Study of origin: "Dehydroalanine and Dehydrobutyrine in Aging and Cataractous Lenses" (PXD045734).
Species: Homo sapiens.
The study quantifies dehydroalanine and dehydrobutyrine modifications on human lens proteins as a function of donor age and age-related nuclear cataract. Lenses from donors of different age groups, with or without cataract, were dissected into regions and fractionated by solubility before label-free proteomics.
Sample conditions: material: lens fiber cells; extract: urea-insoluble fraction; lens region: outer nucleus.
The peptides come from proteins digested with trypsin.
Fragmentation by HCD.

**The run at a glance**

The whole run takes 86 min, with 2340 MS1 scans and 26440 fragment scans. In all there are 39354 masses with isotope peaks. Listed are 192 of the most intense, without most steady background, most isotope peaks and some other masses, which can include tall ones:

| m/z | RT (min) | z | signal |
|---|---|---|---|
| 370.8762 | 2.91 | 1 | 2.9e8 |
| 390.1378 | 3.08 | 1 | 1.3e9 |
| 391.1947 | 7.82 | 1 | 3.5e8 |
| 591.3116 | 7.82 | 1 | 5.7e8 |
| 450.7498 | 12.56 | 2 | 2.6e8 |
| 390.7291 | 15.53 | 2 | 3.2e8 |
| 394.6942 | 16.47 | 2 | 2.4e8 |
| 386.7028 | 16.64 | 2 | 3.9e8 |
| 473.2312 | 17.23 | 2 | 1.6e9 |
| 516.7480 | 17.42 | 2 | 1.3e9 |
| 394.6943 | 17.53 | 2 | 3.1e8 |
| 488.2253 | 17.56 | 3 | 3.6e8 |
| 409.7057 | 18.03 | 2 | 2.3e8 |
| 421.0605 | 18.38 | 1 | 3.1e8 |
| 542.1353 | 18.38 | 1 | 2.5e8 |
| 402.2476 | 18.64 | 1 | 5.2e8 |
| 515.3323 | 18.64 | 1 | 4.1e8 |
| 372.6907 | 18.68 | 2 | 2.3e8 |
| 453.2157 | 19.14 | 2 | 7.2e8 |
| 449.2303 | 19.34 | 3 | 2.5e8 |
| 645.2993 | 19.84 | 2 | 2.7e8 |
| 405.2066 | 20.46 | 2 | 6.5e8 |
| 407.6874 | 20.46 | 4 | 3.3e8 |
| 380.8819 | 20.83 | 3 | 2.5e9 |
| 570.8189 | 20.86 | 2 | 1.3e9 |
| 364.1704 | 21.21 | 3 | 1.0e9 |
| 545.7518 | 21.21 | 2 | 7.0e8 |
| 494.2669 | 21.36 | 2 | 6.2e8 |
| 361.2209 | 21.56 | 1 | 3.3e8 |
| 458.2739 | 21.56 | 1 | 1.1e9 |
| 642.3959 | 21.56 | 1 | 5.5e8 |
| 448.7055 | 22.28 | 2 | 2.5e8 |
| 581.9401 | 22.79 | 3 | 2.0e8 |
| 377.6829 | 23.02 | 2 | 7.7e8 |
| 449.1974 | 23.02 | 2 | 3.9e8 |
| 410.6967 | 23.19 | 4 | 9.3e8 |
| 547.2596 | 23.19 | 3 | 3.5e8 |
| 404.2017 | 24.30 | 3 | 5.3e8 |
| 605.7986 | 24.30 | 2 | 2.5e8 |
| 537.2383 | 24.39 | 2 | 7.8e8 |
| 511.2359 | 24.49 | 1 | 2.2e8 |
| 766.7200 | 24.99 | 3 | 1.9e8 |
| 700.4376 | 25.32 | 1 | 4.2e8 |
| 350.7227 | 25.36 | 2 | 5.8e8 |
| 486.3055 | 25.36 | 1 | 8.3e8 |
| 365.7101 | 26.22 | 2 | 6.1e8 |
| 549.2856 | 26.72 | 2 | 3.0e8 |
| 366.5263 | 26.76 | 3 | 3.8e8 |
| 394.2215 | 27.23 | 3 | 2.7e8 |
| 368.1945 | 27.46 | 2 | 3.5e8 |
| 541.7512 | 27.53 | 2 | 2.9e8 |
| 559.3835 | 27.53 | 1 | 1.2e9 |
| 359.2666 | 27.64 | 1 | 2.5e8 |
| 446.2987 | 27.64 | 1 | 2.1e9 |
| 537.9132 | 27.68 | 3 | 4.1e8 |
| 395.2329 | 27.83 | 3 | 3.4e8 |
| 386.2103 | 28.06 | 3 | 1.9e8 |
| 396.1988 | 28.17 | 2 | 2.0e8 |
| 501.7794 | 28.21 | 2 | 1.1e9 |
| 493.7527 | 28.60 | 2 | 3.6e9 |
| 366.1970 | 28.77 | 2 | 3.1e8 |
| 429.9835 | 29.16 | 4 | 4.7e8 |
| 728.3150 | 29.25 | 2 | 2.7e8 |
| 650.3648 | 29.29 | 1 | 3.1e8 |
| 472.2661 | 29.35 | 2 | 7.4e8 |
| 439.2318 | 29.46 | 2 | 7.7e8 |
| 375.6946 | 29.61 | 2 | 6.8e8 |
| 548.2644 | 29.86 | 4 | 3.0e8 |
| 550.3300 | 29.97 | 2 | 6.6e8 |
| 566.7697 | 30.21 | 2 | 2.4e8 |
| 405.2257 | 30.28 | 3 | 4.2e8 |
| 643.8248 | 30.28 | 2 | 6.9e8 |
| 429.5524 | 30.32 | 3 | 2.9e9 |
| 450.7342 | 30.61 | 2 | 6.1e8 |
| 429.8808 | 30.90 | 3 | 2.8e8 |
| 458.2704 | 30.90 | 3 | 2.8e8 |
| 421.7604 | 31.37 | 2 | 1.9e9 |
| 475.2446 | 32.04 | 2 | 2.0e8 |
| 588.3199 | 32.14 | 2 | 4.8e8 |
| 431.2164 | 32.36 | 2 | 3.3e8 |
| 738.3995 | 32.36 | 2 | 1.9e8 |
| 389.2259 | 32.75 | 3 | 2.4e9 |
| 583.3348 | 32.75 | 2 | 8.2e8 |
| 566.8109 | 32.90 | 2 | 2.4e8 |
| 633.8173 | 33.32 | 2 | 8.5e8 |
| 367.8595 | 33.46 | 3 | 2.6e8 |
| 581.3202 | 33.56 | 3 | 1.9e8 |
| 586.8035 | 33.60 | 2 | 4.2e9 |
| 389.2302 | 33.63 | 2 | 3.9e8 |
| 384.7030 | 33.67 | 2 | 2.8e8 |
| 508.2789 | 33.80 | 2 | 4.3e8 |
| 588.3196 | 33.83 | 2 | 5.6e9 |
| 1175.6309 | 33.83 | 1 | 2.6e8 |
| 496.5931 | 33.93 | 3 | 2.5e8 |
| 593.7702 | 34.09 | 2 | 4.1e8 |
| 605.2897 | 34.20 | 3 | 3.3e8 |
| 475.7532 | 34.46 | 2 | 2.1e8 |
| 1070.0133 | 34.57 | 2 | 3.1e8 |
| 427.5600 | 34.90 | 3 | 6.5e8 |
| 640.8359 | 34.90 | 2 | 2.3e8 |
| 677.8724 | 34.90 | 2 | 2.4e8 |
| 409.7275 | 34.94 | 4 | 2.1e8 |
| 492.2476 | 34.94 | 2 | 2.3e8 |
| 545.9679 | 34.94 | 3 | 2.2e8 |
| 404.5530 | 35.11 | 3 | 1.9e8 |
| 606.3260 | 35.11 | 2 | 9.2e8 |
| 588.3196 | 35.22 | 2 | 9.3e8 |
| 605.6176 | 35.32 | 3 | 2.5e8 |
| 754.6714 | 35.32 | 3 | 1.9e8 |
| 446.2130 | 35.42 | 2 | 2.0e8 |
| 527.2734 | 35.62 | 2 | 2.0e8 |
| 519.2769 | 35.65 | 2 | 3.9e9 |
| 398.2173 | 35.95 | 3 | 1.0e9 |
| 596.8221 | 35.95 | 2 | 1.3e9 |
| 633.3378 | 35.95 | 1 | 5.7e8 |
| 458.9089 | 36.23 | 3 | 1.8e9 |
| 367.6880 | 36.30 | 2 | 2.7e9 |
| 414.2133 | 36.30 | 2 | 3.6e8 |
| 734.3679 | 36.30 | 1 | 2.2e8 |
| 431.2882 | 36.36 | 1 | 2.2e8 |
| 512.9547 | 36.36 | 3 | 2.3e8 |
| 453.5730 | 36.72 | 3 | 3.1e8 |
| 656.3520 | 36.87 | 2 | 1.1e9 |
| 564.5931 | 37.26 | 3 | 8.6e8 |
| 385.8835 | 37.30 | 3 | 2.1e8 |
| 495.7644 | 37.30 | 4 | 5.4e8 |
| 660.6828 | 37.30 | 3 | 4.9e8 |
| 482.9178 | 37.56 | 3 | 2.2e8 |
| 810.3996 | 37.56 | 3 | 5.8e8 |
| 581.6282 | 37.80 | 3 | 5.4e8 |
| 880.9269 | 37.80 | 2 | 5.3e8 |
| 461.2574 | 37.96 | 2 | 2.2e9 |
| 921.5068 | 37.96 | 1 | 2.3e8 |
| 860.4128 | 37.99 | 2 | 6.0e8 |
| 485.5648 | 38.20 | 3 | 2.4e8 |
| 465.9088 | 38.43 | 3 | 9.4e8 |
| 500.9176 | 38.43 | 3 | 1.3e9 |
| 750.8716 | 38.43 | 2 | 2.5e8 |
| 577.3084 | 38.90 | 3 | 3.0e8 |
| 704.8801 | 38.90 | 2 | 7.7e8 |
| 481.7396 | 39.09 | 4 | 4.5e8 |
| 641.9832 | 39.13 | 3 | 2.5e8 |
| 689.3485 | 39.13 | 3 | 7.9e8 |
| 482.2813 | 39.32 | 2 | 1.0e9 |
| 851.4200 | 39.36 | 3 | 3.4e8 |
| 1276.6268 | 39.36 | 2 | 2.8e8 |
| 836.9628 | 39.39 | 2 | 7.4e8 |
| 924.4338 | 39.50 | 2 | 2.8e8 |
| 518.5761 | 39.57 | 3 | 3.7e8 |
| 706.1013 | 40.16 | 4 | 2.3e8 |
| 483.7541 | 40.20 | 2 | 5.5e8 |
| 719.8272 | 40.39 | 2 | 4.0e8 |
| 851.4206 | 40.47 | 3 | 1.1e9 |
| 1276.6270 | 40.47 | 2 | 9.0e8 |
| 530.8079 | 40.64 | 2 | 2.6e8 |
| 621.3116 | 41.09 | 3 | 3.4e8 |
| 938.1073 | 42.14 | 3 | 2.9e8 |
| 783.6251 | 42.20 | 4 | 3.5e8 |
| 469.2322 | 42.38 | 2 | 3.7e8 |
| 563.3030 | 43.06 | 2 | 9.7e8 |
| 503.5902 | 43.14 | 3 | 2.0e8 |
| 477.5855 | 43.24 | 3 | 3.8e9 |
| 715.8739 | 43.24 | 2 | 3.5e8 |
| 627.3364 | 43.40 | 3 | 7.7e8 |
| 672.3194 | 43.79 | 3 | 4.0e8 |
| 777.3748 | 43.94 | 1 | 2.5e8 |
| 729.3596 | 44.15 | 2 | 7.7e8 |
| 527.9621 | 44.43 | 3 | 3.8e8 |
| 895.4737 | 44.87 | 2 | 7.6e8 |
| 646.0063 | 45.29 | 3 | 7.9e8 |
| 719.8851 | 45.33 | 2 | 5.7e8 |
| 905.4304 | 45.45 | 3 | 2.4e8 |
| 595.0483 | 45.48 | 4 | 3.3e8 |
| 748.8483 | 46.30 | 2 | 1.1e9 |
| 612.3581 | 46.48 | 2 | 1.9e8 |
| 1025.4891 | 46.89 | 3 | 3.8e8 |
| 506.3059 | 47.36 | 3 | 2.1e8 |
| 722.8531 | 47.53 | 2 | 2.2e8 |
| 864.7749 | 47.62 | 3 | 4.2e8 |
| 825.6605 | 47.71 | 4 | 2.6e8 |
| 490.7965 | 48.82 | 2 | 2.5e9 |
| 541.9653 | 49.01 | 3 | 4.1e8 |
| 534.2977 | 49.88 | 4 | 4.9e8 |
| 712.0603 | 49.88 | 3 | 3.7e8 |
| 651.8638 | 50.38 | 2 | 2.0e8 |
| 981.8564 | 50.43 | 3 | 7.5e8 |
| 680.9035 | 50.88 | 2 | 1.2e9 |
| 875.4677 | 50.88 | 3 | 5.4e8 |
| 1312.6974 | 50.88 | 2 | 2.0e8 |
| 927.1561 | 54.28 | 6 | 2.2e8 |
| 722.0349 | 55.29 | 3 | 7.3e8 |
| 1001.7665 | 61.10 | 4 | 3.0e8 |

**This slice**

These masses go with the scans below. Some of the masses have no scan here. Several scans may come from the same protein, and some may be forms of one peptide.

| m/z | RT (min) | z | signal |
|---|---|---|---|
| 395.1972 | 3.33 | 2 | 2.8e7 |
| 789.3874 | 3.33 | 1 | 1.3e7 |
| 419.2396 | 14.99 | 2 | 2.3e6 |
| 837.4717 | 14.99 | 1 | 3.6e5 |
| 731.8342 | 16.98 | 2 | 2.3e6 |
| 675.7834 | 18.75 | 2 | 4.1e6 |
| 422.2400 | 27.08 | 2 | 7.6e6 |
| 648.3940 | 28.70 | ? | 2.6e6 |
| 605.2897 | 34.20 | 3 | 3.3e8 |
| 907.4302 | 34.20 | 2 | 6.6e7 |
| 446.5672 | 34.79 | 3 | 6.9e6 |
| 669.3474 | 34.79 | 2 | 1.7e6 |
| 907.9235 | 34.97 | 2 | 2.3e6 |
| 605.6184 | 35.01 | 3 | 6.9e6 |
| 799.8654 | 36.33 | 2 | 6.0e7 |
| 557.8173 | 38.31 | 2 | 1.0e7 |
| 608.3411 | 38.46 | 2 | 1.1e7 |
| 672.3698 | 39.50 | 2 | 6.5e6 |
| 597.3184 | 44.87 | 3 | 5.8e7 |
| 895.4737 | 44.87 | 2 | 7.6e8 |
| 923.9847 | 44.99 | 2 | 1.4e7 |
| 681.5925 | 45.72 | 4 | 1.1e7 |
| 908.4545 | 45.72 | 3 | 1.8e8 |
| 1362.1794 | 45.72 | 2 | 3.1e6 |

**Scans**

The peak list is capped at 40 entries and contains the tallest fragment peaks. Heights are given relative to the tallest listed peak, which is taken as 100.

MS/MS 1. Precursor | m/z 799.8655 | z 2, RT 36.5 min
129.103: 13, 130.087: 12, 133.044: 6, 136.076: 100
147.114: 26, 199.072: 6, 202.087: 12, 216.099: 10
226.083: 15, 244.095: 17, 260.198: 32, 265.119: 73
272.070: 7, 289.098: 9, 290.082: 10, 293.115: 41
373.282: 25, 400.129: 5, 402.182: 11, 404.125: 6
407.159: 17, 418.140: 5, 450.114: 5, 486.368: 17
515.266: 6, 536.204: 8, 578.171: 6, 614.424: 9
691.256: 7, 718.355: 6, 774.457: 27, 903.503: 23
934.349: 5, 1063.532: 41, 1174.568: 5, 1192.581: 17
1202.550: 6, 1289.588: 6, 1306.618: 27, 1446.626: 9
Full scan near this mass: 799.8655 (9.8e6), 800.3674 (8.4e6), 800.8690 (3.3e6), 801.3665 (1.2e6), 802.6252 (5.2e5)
Candidate peptides:
* YENEC[Carbamidomethyl]EC[Carbamidomethyl]QLLLK (prob. 0.99)
Peaks accounted for:
y1-H2O	129.103
y1-NH3	130.087
C(cam) immonium	133.044
Y immonium	136.076
y1	147.114
EN-CO internal	216.099
EN-H2O internal	226.083
EN internal	244.095
y2	260.198
a2	265.119
EC[Carbamidomethyl]-H2O internal	272.070
C[Carbamidomethyl]Q internal	289.098
EC[Carbamidomethyl] internal	290.082
b2	293.115
y3	373.282
EC[Carbamidomethyl]Q-H2O internal	400.129
C[Carbamidomethyl]QL internal	402.182
NEC[Carbamidomethyl] internal	404.125
b3	407.159
EC[Carbamidomethyl]Q internal	418.140
C[Carbamidomethyl]EC[Carbamidomethyl] internal	450.114
y4	486.368
C[Carbamidomethyl]QLL internal	515.266
b4	536.204
C[Carbamidomethyl]EC[Carbamidomethyl]Q internal	578.171
y5	614.424
y6	774.457
y7	903.503
y8	1063.532
y9-H2O	1174.568
y9	1192.581
y10-NH3	1289.588
y10	1306.618

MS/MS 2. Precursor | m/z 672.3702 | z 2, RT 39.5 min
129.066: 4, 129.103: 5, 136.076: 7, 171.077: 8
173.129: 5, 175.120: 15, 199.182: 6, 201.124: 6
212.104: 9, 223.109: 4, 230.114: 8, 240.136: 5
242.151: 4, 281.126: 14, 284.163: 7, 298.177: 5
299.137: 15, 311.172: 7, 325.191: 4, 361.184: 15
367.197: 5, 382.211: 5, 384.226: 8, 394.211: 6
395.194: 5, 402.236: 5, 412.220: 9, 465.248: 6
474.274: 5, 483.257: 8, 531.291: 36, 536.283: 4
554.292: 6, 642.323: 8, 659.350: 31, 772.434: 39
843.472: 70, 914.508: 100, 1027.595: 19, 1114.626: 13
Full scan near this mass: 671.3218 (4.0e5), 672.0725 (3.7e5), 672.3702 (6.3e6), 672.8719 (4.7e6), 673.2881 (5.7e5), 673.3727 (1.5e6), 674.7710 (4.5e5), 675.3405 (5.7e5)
Candidate peptides:
* GATSLAALQGLGER (prob. 0.99)
Peaks accounted for:
b2	129.066
SL-CO internal	173.129
y1	175.120
SL internal	201.124
b3-H2O	212.104
b3	230.114
LQ internal	242.151
b4-H2O	299.137
y3	361.184
AALQ internal	384.226
b5-H2O	412.220
y4	474.274
b6-H2O	483.257
y5	531.291
b7-H2O	554.292
y6-NH3	642.323
y6	659.350
y7	772.434
y8	843.472
y9	914.508
y10	1027.595
y11	1114.626

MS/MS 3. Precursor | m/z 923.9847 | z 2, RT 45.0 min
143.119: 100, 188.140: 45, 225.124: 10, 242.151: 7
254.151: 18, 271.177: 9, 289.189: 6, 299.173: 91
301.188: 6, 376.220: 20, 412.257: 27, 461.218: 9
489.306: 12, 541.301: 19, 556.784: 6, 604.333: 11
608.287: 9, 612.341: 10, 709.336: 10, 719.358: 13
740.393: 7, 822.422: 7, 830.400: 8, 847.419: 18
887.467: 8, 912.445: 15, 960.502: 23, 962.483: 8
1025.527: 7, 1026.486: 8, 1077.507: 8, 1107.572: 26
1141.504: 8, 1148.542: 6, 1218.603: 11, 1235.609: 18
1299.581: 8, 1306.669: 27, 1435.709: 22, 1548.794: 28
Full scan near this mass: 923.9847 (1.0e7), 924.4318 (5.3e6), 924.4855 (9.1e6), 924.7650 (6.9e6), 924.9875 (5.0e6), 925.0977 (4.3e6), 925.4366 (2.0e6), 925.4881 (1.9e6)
Candidate peptides:
* [Carbamidomethyl]-LQLEAQFLQDDISAAK (prob. 0.70)
Peaks accounted for:
a1	143.119
QL internal	242.151
a2	271.177
y3	289.189
b2	299.173
y4	376.220
b3	412.257
y5	489.306
b4	541.301
y6	604.333
b5	612.341
y7	719.358
b6	740.393
y8-NH3	830.400
y8	847.419
b7	887.467
y9	960.502
y10	1107.572
y11-NH3	1218.603
y12	1306.669
y13	1435.709
y14	1548.794

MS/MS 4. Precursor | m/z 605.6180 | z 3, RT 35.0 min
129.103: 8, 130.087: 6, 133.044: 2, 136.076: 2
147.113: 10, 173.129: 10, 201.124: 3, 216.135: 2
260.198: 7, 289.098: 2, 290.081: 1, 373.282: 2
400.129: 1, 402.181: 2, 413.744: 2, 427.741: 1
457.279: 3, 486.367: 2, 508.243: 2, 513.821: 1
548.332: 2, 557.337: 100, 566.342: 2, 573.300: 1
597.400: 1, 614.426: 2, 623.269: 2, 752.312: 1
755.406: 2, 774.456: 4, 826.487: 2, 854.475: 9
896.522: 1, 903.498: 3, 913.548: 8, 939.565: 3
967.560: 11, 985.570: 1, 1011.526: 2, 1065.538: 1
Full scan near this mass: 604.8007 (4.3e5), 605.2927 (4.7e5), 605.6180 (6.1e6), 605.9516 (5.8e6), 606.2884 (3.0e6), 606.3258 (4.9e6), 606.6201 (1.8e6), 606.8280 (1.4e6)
Compared with scan 1, the neutral mass is about 216.12 Da heavier. Recurring here: scan 1's y1, y2, y3, y4, y5, y6 and y7. Moved by the same mass: scan 1's b3 to 623.269 (b5 here), b4 to 752.312 (b6 here).
Candidate peptides:
* SKYEN[Deamidated]EC[Carbamidomethyl]EC[Carbamidomethyl]QLLLK (prob. 0.99)
Peaks accounted for:
y1-H2O	129.103
y1-NH3	130.087
C(cam) immonium	133.044
Y immonium	136.076
y1	147.113
b2	216.135
y2	260.198
y3	373.282
y4	486.367
b4	508.243
y5-NH3	597.400
y5	614.426
b5	623.269
b6	752.312
y6	774.456
y7	903.498

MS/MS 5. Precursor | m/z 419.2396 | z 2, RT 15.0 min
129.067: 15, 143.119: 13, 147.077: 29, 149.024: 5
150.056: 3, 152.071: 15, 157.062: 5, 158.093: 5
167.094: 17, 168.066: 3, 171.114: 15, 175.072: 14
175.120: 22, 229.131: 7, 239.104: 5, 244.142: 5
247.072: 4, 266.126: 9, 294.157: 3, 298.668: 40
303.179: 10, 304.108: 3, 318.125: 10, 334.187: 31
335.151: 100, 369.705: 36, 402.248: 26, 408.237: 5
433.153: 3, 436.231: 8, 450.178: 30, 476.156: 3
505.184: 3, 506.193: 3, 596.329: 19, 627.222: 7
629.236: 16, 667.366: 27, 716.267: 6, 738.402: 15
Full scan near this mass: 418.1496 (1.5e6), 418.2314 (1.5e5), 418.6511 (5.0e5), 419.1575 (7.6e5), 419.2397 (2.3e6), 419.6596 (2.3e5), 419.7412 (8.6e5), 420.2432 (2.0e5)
Candidate peptides:
* VAAH[Carbamidomethyl]VQR (prob. 0.90)
Peaks accounted for:
a2	143.119
y1-NH3	158.093
b2	171.114
y1	175.120
AH[Carbamidomethyl] internal	266.126
H[Carbamidomethyl]V internal	294.157
y4++	298.668
y2	303.179
y5++	334.187
y6++	369.705
y3	402.248
a4	408.237
b4	436.231
y4	596.329
y5	667.366
y6	738.402

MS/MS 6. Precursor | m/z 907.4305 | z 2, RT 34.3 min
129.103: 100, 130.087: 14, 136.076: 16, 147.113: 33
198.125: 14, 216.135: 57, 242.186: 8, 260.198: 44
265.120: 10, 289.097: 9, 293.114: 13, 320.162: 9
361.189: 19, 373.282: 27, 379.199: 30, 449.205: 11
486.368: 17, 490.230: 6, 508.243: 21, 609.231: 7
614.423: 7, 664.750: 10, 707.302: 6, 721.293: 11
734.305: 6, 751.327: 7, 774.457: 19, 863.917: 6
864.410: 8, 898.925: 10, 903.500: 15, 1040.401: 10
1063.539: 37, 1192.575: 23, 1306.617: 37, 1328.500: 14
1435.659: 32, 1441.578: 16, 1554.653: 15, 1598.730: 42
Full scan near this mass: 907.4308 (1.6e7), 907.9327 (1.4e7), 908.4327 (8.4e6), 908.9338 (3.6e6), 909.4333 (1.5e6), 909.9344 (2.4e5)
Relative to scan 4, this peptide measures about 0.99 Da lighter. The peaks in common include that scan's b4, y1, y2, y3, y4, y5, y6 and y7. Moved by the same mass: that scan's b6 to 751.327.
Candidate peptides:
* SKYENEC[Carbamidomethyl]EC[Carbamidomethyl]QLLLK (prob. 0.99)
Peaks accounted for:
y1-H2O	129.103
y1-NH3	130.087
Y immonium	136.076
y1	147.113
b2-H2O	198.125
b2	216.135
y2-H2O	242.186
y2	260.198
YE-CO internal	265.120
C[Carbamidomethyl]Q internal	289.097
YE internal	293.114
b3-H2O	361.189
y3	373.282
b3	379.199
y4	486.368
b4-H2O	490.230
b4	508.243
y5	614.423
b10++	664.750
b11++	721.293
b6-NH3	734.305
b6	751.327
y6	774.457
y13++	863.917
precursor-NH3++	898.925
y7	903.500
b8	1040.401
y8	1063.539
y9	1192.575
y10	1306.617
b10	1328.500
y11	1435.659
b11	1441.578
b12	1554.653
y12	1598.730

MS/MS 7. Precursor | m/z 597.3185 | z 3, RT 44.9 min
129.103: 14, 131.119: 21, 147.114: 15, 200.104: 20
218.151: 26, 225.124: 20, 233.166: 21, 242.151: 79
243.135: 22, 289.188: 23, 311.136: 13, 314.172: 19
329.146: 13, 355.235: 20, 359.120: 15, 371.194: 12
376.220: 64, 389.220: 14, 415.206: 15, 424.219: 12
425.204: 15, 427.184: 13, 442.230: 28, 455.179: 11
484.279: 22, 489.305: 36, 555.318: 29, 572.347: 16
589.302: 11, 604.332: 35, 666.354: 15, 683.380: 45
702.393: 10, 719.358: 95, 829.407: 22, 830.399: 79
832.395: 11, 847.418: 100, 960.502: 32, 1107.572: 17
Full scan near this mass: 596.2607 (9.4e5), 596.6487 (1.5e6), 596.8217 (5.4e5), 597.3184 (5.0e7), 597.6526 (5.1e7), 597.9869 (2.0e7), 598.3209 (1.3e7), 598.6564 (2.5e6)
Candidate peptides:
* LQLEAQFLQDDISAAK (prob. 0.99)
Peaks accounted for:
y1-H2O	129.103
y1	147.114
AQ internal	200.104
y2	218.151
b2-NH3	225.124
b2	242.151
LE internal	243.135
y3	289.188
EAQ-H2O internal	311.136
LEA internal	314.172
EAQ internal	329.146
b3	355.235
QDD internal	359.120
QLE internal	371.194
y4	376.220
QFL internal	389.220
y8-H2O++	415.206
QLEA internal	442.230
b4	484.279
y5	489.305
b5	555.318
y6	604.332
b6-NH3	666.354
b6	683.380
y7	719.358
y8-H2O	829.407
y8-NH3	830.399
y8	847.418
y9	960.502
y10	1107.572

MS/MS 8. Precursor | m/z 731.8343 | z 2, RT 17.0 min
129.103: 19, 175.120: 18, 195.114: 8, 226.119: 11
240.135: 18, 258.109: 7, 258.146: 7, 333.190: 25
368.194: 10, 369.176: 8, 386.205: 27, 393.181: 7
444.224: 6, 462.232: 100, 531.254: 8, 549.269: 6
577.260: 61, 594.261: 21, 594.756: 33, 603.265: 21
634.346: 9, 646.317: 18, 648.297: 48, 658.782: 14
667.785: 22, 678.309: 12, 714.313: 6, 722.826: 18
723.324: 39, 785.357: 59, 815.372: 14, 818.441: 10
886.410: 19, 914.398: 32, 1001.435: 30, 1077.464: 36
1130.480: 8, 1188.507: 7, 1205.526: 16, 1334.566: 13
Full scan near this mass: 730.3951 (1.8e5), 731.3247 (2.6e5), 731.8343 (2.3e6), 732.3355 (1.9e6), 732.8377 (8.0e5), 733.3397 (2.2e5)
Candidate peptides:
* KEQYEHADEASR (prob. 0.99)
Peaks accounted for:
y1	175.120
b2-H2O	240.135
EQ internal	258.109
b2	258.146
y3	333.190
b3-H2O	368.194
b3-NH3	369.176
b3	386.205
y7++	393.181
y4-H2O	444.224
y4	462.232
b4-H2O	531.254
b4	549.269
y5	577.260
y10-H2O++	594.261
y10-NH3++	594.756
y10++	603.265
y6	648.297
y11-H2O++	658.782
y11++	667.785
b5	678.309
precursor-H2O++	722.826
precursor-NH3++	723.324
y7	785.357
b6	815.372
b7	886.410
y8	914.398
b8	1001.435
y9	1077.464
b9	1130.480
y10-NH3	1188.507
y10	1205.526
y11	1334.566

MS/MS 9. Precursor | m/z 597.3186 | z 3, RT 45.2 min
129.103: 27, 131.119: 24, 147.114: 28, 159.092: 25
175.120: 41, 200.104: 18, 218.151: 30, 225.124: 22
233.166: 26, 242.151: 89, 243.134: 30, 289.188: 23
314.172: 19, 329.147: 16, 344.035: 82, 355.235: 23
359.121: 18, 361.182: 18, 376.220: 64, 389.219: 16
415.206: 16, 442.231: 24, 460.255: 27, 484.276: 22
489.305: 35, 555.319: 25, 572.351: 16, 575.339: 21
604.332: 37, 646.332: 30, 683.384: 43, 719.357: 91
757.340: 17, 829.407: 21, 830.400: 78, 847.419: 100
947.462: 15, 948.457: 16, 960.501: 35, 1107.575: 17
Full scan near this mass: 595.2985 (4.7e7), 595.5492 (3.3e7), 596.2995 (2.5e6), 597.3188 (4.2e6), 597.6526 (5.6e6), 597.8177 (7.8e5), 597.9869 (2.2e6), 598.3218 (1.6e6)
Same precursor as scan 7 and at about the same time. Recurring here: that scan's y3, y4, y5, y6, y7, y8, y9 and y10.
Candidate peptides:
* LQLEAQFLQDDISAAK (prob. 0.99)
Peaks accounted for:
y1-H2O	129.103
y1	147.114
AQ internal	200.104
y2	218.151
b2-NH3	225.124
b2	242.151
LE internal	243.134
y3	289.188
LEA internal	314.172
EAQ internal	329.147
b3	355.235
QDD internal	359.121
y4	376.220
QFL internal	389.219
y8-H2O++	415.206
QLEA internal	442.231
AQFL internal	460.255
b4	484.276
y5	489.305
b5	555.319
y6	604.332
y7	719.357
y8-H2O	829.407
y8-NH3	830.400
y8	847.419
y9	960.501
y10	1107.575

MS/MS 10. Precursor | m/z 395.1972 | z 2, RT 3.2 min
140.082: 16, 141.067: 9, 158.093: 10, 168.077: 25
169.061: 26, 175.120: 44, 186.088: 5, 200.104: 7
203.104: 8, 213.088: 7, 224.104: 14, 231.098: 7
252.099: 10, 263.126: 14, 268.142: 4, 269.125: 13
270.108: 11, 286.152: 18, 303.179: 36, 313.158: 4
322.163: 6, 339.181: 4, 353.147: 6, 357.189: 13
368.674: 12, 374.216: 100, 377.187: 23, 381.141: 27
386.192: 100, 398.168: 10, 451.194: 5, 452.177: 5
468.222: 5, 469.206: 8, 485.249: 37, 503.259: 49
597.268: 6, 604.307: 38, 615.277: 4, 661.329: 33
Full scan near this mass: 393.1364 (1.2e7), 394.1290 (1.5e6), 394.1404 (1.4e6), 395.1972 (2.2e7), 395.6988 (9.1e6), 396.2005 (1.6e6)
Candidate peptides:
* QGTEAQR (prob. 0.99)
Peaks accounted for:
a2	158.093
b2-H2O	168.077
b2-NH3	169.061
y1	175.120
b2	186.088
AQ internal	200.104
TE-CO internal	203.104
TE-H2O internal	213.088
TE internal	231.098
b3-H2O	269.125
b3-NH3	270.108
y2-NH3	286.152
y2	303.179
y6-H2O++	322.163
y3-NH3	357.189
y3	374.216
precursor-H2O++	386.192
b4-H2O	398.168
b5-H2O	469.206
y4-H2O	485.249
y4	503.259
b6-H2O	597.268
y5	604.307
b6	615.277
y6	661.329

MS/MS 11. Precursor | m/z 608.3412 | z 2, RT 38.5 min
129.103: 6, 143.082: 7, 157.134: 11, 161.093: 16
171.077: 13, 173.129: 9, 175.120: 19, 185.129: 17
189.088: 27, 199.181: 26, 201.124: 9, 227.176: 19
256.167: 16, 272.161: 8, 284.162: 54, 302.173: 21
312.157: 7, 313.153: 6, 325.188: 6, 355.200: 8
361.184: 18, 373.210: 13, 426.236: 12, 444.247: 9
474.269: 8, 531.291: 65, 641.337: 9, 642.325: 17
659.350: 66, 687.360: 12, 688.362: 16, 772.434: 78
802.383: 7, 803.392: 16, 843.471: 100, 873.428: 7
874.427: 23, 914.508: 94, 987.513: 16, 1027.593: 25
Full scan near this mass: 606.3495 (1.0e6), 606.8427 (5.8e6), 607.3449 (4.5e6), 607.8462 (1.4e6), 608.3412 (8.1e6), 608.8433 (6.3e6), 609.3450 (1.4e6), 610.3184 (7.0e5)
Against scan 2, the neutral mass is about 128.06 Da lighter. Shared peaks include scan 2's y3, y4, y5, y6, y7, y8, y9 and y10.
Candidate peptides:
* TSLAALQGLGER (prob. 0.99)
Peaks accounted for:
AA internal	143.082
LA-CO internal	157.134
a2	161.093
b2-H2O	171.077
SL-CO internal	173.129
y1	175.120
LA internal	185.129
b2	189.088
SL internal	201.124
LAA internal	256.167
SLA internal	272.161
b3-H2O	284.162
b3	302.173
b4-H2O	355.200
y3	361.184
b4	373.210
b5-H2O	426.236
b5	444.247
y4	474.269
y5	531.291
y6-H2O	641.337
y6-NH3	642.325
y6	659.350
y7	772.434
y8	843.471
y9	914.508
y10	1027.593

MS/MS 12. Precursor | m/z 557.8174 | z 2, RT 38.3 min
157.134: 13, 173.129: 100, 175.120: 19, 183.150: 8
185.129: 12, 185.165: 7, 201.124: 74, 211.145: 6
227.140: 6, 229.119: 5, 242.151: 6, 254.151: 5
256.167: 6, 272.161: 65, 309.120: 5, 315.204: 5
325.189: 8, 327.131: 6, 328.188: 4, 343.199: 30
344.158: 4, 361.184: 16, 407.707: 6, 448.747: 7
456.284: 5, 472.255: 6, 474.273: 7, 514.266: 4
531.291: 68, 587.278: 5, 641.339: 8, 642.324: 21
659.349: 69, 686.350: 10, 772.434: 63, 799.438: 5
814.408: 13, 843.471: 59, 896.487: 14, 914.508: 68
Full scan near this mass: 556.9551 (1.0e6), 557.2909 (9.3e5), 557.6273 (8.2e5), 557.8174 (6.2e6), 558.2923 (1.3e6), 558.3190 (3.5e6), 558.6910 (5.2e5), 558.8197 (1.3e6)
Against scan 11, this peptide measures about 101.05 Da lighter. The peaks in common include scan 11's y1, y3, y4, y5, y6, y7, y8 and y9. Moved by the same mass: that scan's b3 to 201.124 (b2 here), b4 to 272.161 (b3 here), b5 to 343.199 (b4 here).
Candidate peptides:
* SLAALQGLGER (prob. 0.99)
Peaks accounted for:
LA-CO internal	157.134
a2	173.129
y1	175.120
LA internal	185.129
b2	201.124
LQ internal	242.151
b3-H2O	254.151
LAA internal	256.167
b3	272.161
a4	315.204
b4-H2O	325.189
b4	343.199
y3-NH3	344.158
y3	361.184
b5	456.284
y4	474.273
y5-NH3	514.266
y5	531.291
y6-H2O	641.339
y6-NH3	642.324
y6	659.349
y7	772.434
y8	843.471
y9	914.508

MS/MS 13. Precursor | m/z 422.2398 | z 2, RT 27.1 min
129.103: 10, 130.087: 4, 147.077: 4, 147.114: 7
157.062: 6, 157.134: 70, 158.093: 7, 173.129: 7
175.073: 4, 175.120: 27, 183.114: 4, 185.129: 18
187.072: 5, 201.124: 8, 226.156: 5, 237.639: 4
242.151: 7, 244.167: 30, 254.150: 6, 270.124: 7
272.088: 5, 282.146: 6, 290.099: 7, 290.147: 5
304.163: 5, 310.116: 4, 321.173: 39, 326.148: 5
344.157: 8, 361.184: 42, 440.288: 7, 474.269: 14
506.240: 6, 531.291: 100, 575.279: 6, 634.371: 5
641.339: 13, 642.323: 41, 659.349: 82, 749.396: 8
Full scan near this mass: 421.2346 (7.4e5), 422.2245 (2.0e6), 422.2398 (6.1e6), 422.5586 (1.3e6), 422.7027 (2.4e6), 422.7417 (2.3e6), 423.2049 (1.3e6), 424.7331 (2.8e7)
Compared with scan 12, the neutral mass is about 271.16 Da lighter. The peaks in common include that scan's y1, y3, y4, y5 and y6. Shifted by that mass: that scan's b5 to 185.129 (b2 here).
Candidate peptides:
* ALQGLGER (prob. 0.99)
Peaks accounted for:
a2	157.134
y1-NH3	158.093
y1	175.120
b2	185.129
GE internal	187.072
y4++	237.639
LQ internal	242.151
y2	304.163
y6-H2O++	321.173
y3-NH3	344.157
y3	361.184
y4	474.269
y5	531.291
y6-H2O	641.339
y6-NH3	642.323
y6	659.349

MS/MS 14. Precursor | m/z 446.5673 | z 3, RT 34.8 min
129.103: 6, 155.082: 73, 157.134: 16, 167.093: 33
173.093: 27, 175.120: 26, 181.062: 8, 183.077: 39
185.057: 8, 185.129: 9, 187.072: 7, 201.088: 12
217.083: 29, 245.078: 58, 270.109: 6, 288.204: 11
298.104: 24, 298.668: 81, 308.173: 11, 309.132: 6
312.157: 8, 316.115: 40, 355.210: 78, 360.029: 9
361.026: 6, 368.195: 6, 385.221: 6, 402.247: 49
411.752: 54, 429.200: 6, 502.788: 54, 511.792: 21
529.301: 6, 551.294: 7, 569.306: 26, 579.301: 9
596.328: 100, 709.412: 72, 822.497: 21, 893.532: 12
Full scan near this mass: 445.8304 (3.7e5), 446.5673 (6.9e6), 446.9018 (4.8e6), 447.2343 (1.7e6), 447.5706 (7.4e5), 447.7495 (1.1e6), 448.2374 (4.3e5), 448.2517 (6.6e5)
Candidate peptides:
* EADEALLH[Carbamidomethyl]NLR (prob. 0.90)
Peaks accounted for:
AL-CO internal	157.134
a2	173.093
y1	175.120
b2-H2O	183.077
AL internal	185.129
AD internal	187.072
b2	201.088
DE-CO internal	217.083
DE internal	245.078
y2	288.204
b3-H2O	298.104
y4++	298.668
LH[Carbamidomethyl] internal	308.173
H[Carbamidomethyl]N internal	309.132
b3	316.115
y5++	355.210
y3-NH3	385.221
y3	402.247
y6++	411.752
DEAL internal	429.200
y8-H2O++	502.788
y8++	511.792
y9++	569.306
y4-NH3	579.301
y4	596.328
y5	709.412
y6	822.497
y7	893.532

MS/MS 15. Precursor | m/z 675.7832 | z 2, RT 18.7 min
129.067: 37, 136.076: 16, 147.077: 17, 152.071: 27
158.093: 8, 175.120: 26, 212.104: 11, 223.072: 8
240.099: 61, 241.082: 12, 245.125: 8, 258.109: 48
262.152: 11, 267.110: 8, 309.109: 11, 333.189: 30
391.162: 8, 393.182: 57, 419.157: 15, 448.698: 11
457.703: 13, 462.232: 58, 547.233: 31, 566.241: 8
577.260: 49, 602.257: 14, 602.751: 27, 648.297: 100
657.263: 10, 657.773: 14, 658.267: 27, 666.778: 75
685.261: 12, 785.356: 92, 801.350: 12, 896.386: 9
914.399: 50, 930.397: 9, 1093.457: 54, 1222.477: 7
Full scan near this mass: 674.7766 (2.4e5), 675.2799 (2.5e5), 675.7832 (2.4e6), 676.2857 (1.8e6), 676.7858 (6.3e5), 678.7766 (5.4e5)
Candidate peptides: not identified

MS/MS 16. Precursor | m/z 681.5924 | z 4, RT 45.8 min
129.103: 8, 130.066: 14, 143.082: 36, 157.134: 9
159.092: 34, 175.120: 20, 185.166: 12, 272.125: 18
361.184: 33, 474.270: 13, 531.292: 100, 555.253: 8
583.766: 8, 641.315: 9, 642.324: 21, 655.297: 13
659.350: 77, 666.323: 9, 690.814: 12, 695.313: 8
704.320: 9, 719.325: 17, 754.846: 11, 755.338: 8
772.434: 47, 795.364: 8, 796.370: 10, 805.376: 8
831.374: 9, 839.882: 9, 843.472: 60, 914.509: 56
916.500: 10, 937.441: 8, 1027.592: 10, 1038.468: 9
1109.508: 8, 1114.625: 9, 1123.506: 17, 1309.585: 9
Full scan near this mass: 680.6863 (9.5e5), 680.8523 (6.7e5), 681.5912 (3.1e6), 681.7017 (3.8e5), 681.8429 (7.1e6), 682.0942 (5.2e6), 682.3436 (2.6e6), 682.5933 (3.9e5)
Compared with scan 2, this peptide measures about 1379.61 Da heavier. The peaks in common include scan 2's y4, y5, y6, y7, y8, y9, y10 and y11.
Candidate peptides:
* AAEPERPADEGWAGATSLAALQGLGER (prob. 0.99)
Peaks accounted for:
b2	143.082
W immonium	159.092
y1	175.120
b3	272.125
y3	361.184
y4	474.270
y5	531.292
y6-NH3	642.324
b12++	655.297
y6	659.350
PERPAD internal	666.323
b13++	690.814
b14++	719.325
b15++	754.846
y7	772.434
b16-H2O++	796.370
b16++	805.376
b17-H2O++	839.882
y8	843.472
y9	914.509
b9	937.441
y10	1027.592
y11	1114.625
b11	1123.506
b12	1309.585

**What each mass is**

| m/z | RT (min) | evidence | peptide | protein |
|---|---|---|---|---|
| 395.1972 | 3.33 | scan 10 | QGTEAQR | BFSP1 |
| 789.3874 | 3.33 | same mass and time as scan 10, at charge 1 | QGTEAQR | BFSP1 |
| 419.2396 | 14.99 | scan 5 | VAAH[Carbamidomethyl]VQR | BFSP1 |
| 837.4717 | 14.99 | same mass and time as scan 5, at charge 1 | VAAH[Carbamidomethyl]VQR | BFSP1 |
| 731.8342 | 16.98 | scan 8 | KEQYEHADEASR | BFSP1 |
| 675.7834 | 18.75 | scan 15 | unlabelled | - |
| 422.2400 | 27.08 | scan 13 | ALQGLGER | BFSP1 |
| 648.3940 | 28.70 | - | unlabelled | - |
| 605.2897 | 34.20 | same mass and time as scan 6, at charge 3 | SKYENEC[Carbamidomethyl]EC[Carbamidomethyl]QLLLK | BFSP1 |
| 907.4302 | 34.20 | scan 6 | SKYENEC[Carbamidomethyl]EC[Carbamidomethyl]QLLLK | BFSP1 |
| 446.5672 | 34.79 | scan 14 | EADEALLH[Carbamidomethyl]NLR | BFSP1 |
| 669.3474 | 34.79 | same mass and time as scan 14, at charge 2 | EADEALLH[Carbamidomethyl]NLR | BFSP1 |
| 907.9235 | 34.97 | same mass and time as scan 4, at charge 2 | SKYEN[Deamidated]EC[Carbamidomethyl]EC[Carbamidomethyl]QLLLK | BFSP1 |
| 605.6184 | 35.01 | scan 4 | SKYEN[Deamidated]EC[Carbamidomethyl]EC[Carbamidomethyl]QLLLK | BFSP1 |
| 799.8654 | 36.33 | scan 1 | YENEC[Carbamidomethyl]EC[Carbamidomethyl]QLLLK | BFSP1 |
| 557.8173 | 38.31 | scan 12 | SLAALQGLGER | BFSP1 |
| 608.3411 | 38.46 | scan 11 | TSLAALQGLGER | BFSP1 |
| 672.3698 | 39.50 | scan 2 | GATSLAALQGLGER | BFSP1 |
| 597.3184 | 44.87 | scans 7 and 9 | LQLEAQFLQDDISAAK | BFSP1 |
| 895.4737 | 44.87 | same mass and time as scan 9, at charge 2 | LQLEAQFLQDDISAAK | BFSP1 |
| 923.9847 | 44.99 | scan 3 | [Carbamidomethyl]-LQLEAQFLQDDISAAK (uncertain) | BFSP1, if the peptide is right |
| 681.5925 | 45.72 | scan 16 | AAEPERPADEGWAGATSLAALQGLGER | BFSP1 |
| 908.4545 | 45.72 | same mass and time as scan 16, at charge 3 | AAEPERPADEGWAGATSLAALQGLGER | BFSP1 |
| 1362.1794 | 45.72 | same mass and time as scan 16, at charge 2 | AAEPERPADEGWAGATSLAALQGLGER | BFSP1 |

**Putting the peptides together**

- Scans 1, 2, 4, 5, 6, 7, 8, 9, 10, 11, 12, 13, 14 and 16: 12 peptides of Filensin (BFSP1, Q12934). These scans cover residues 12-57, 112-118, 125-138 and 147-173 of its 665 residues. Scan 3 may belong here too.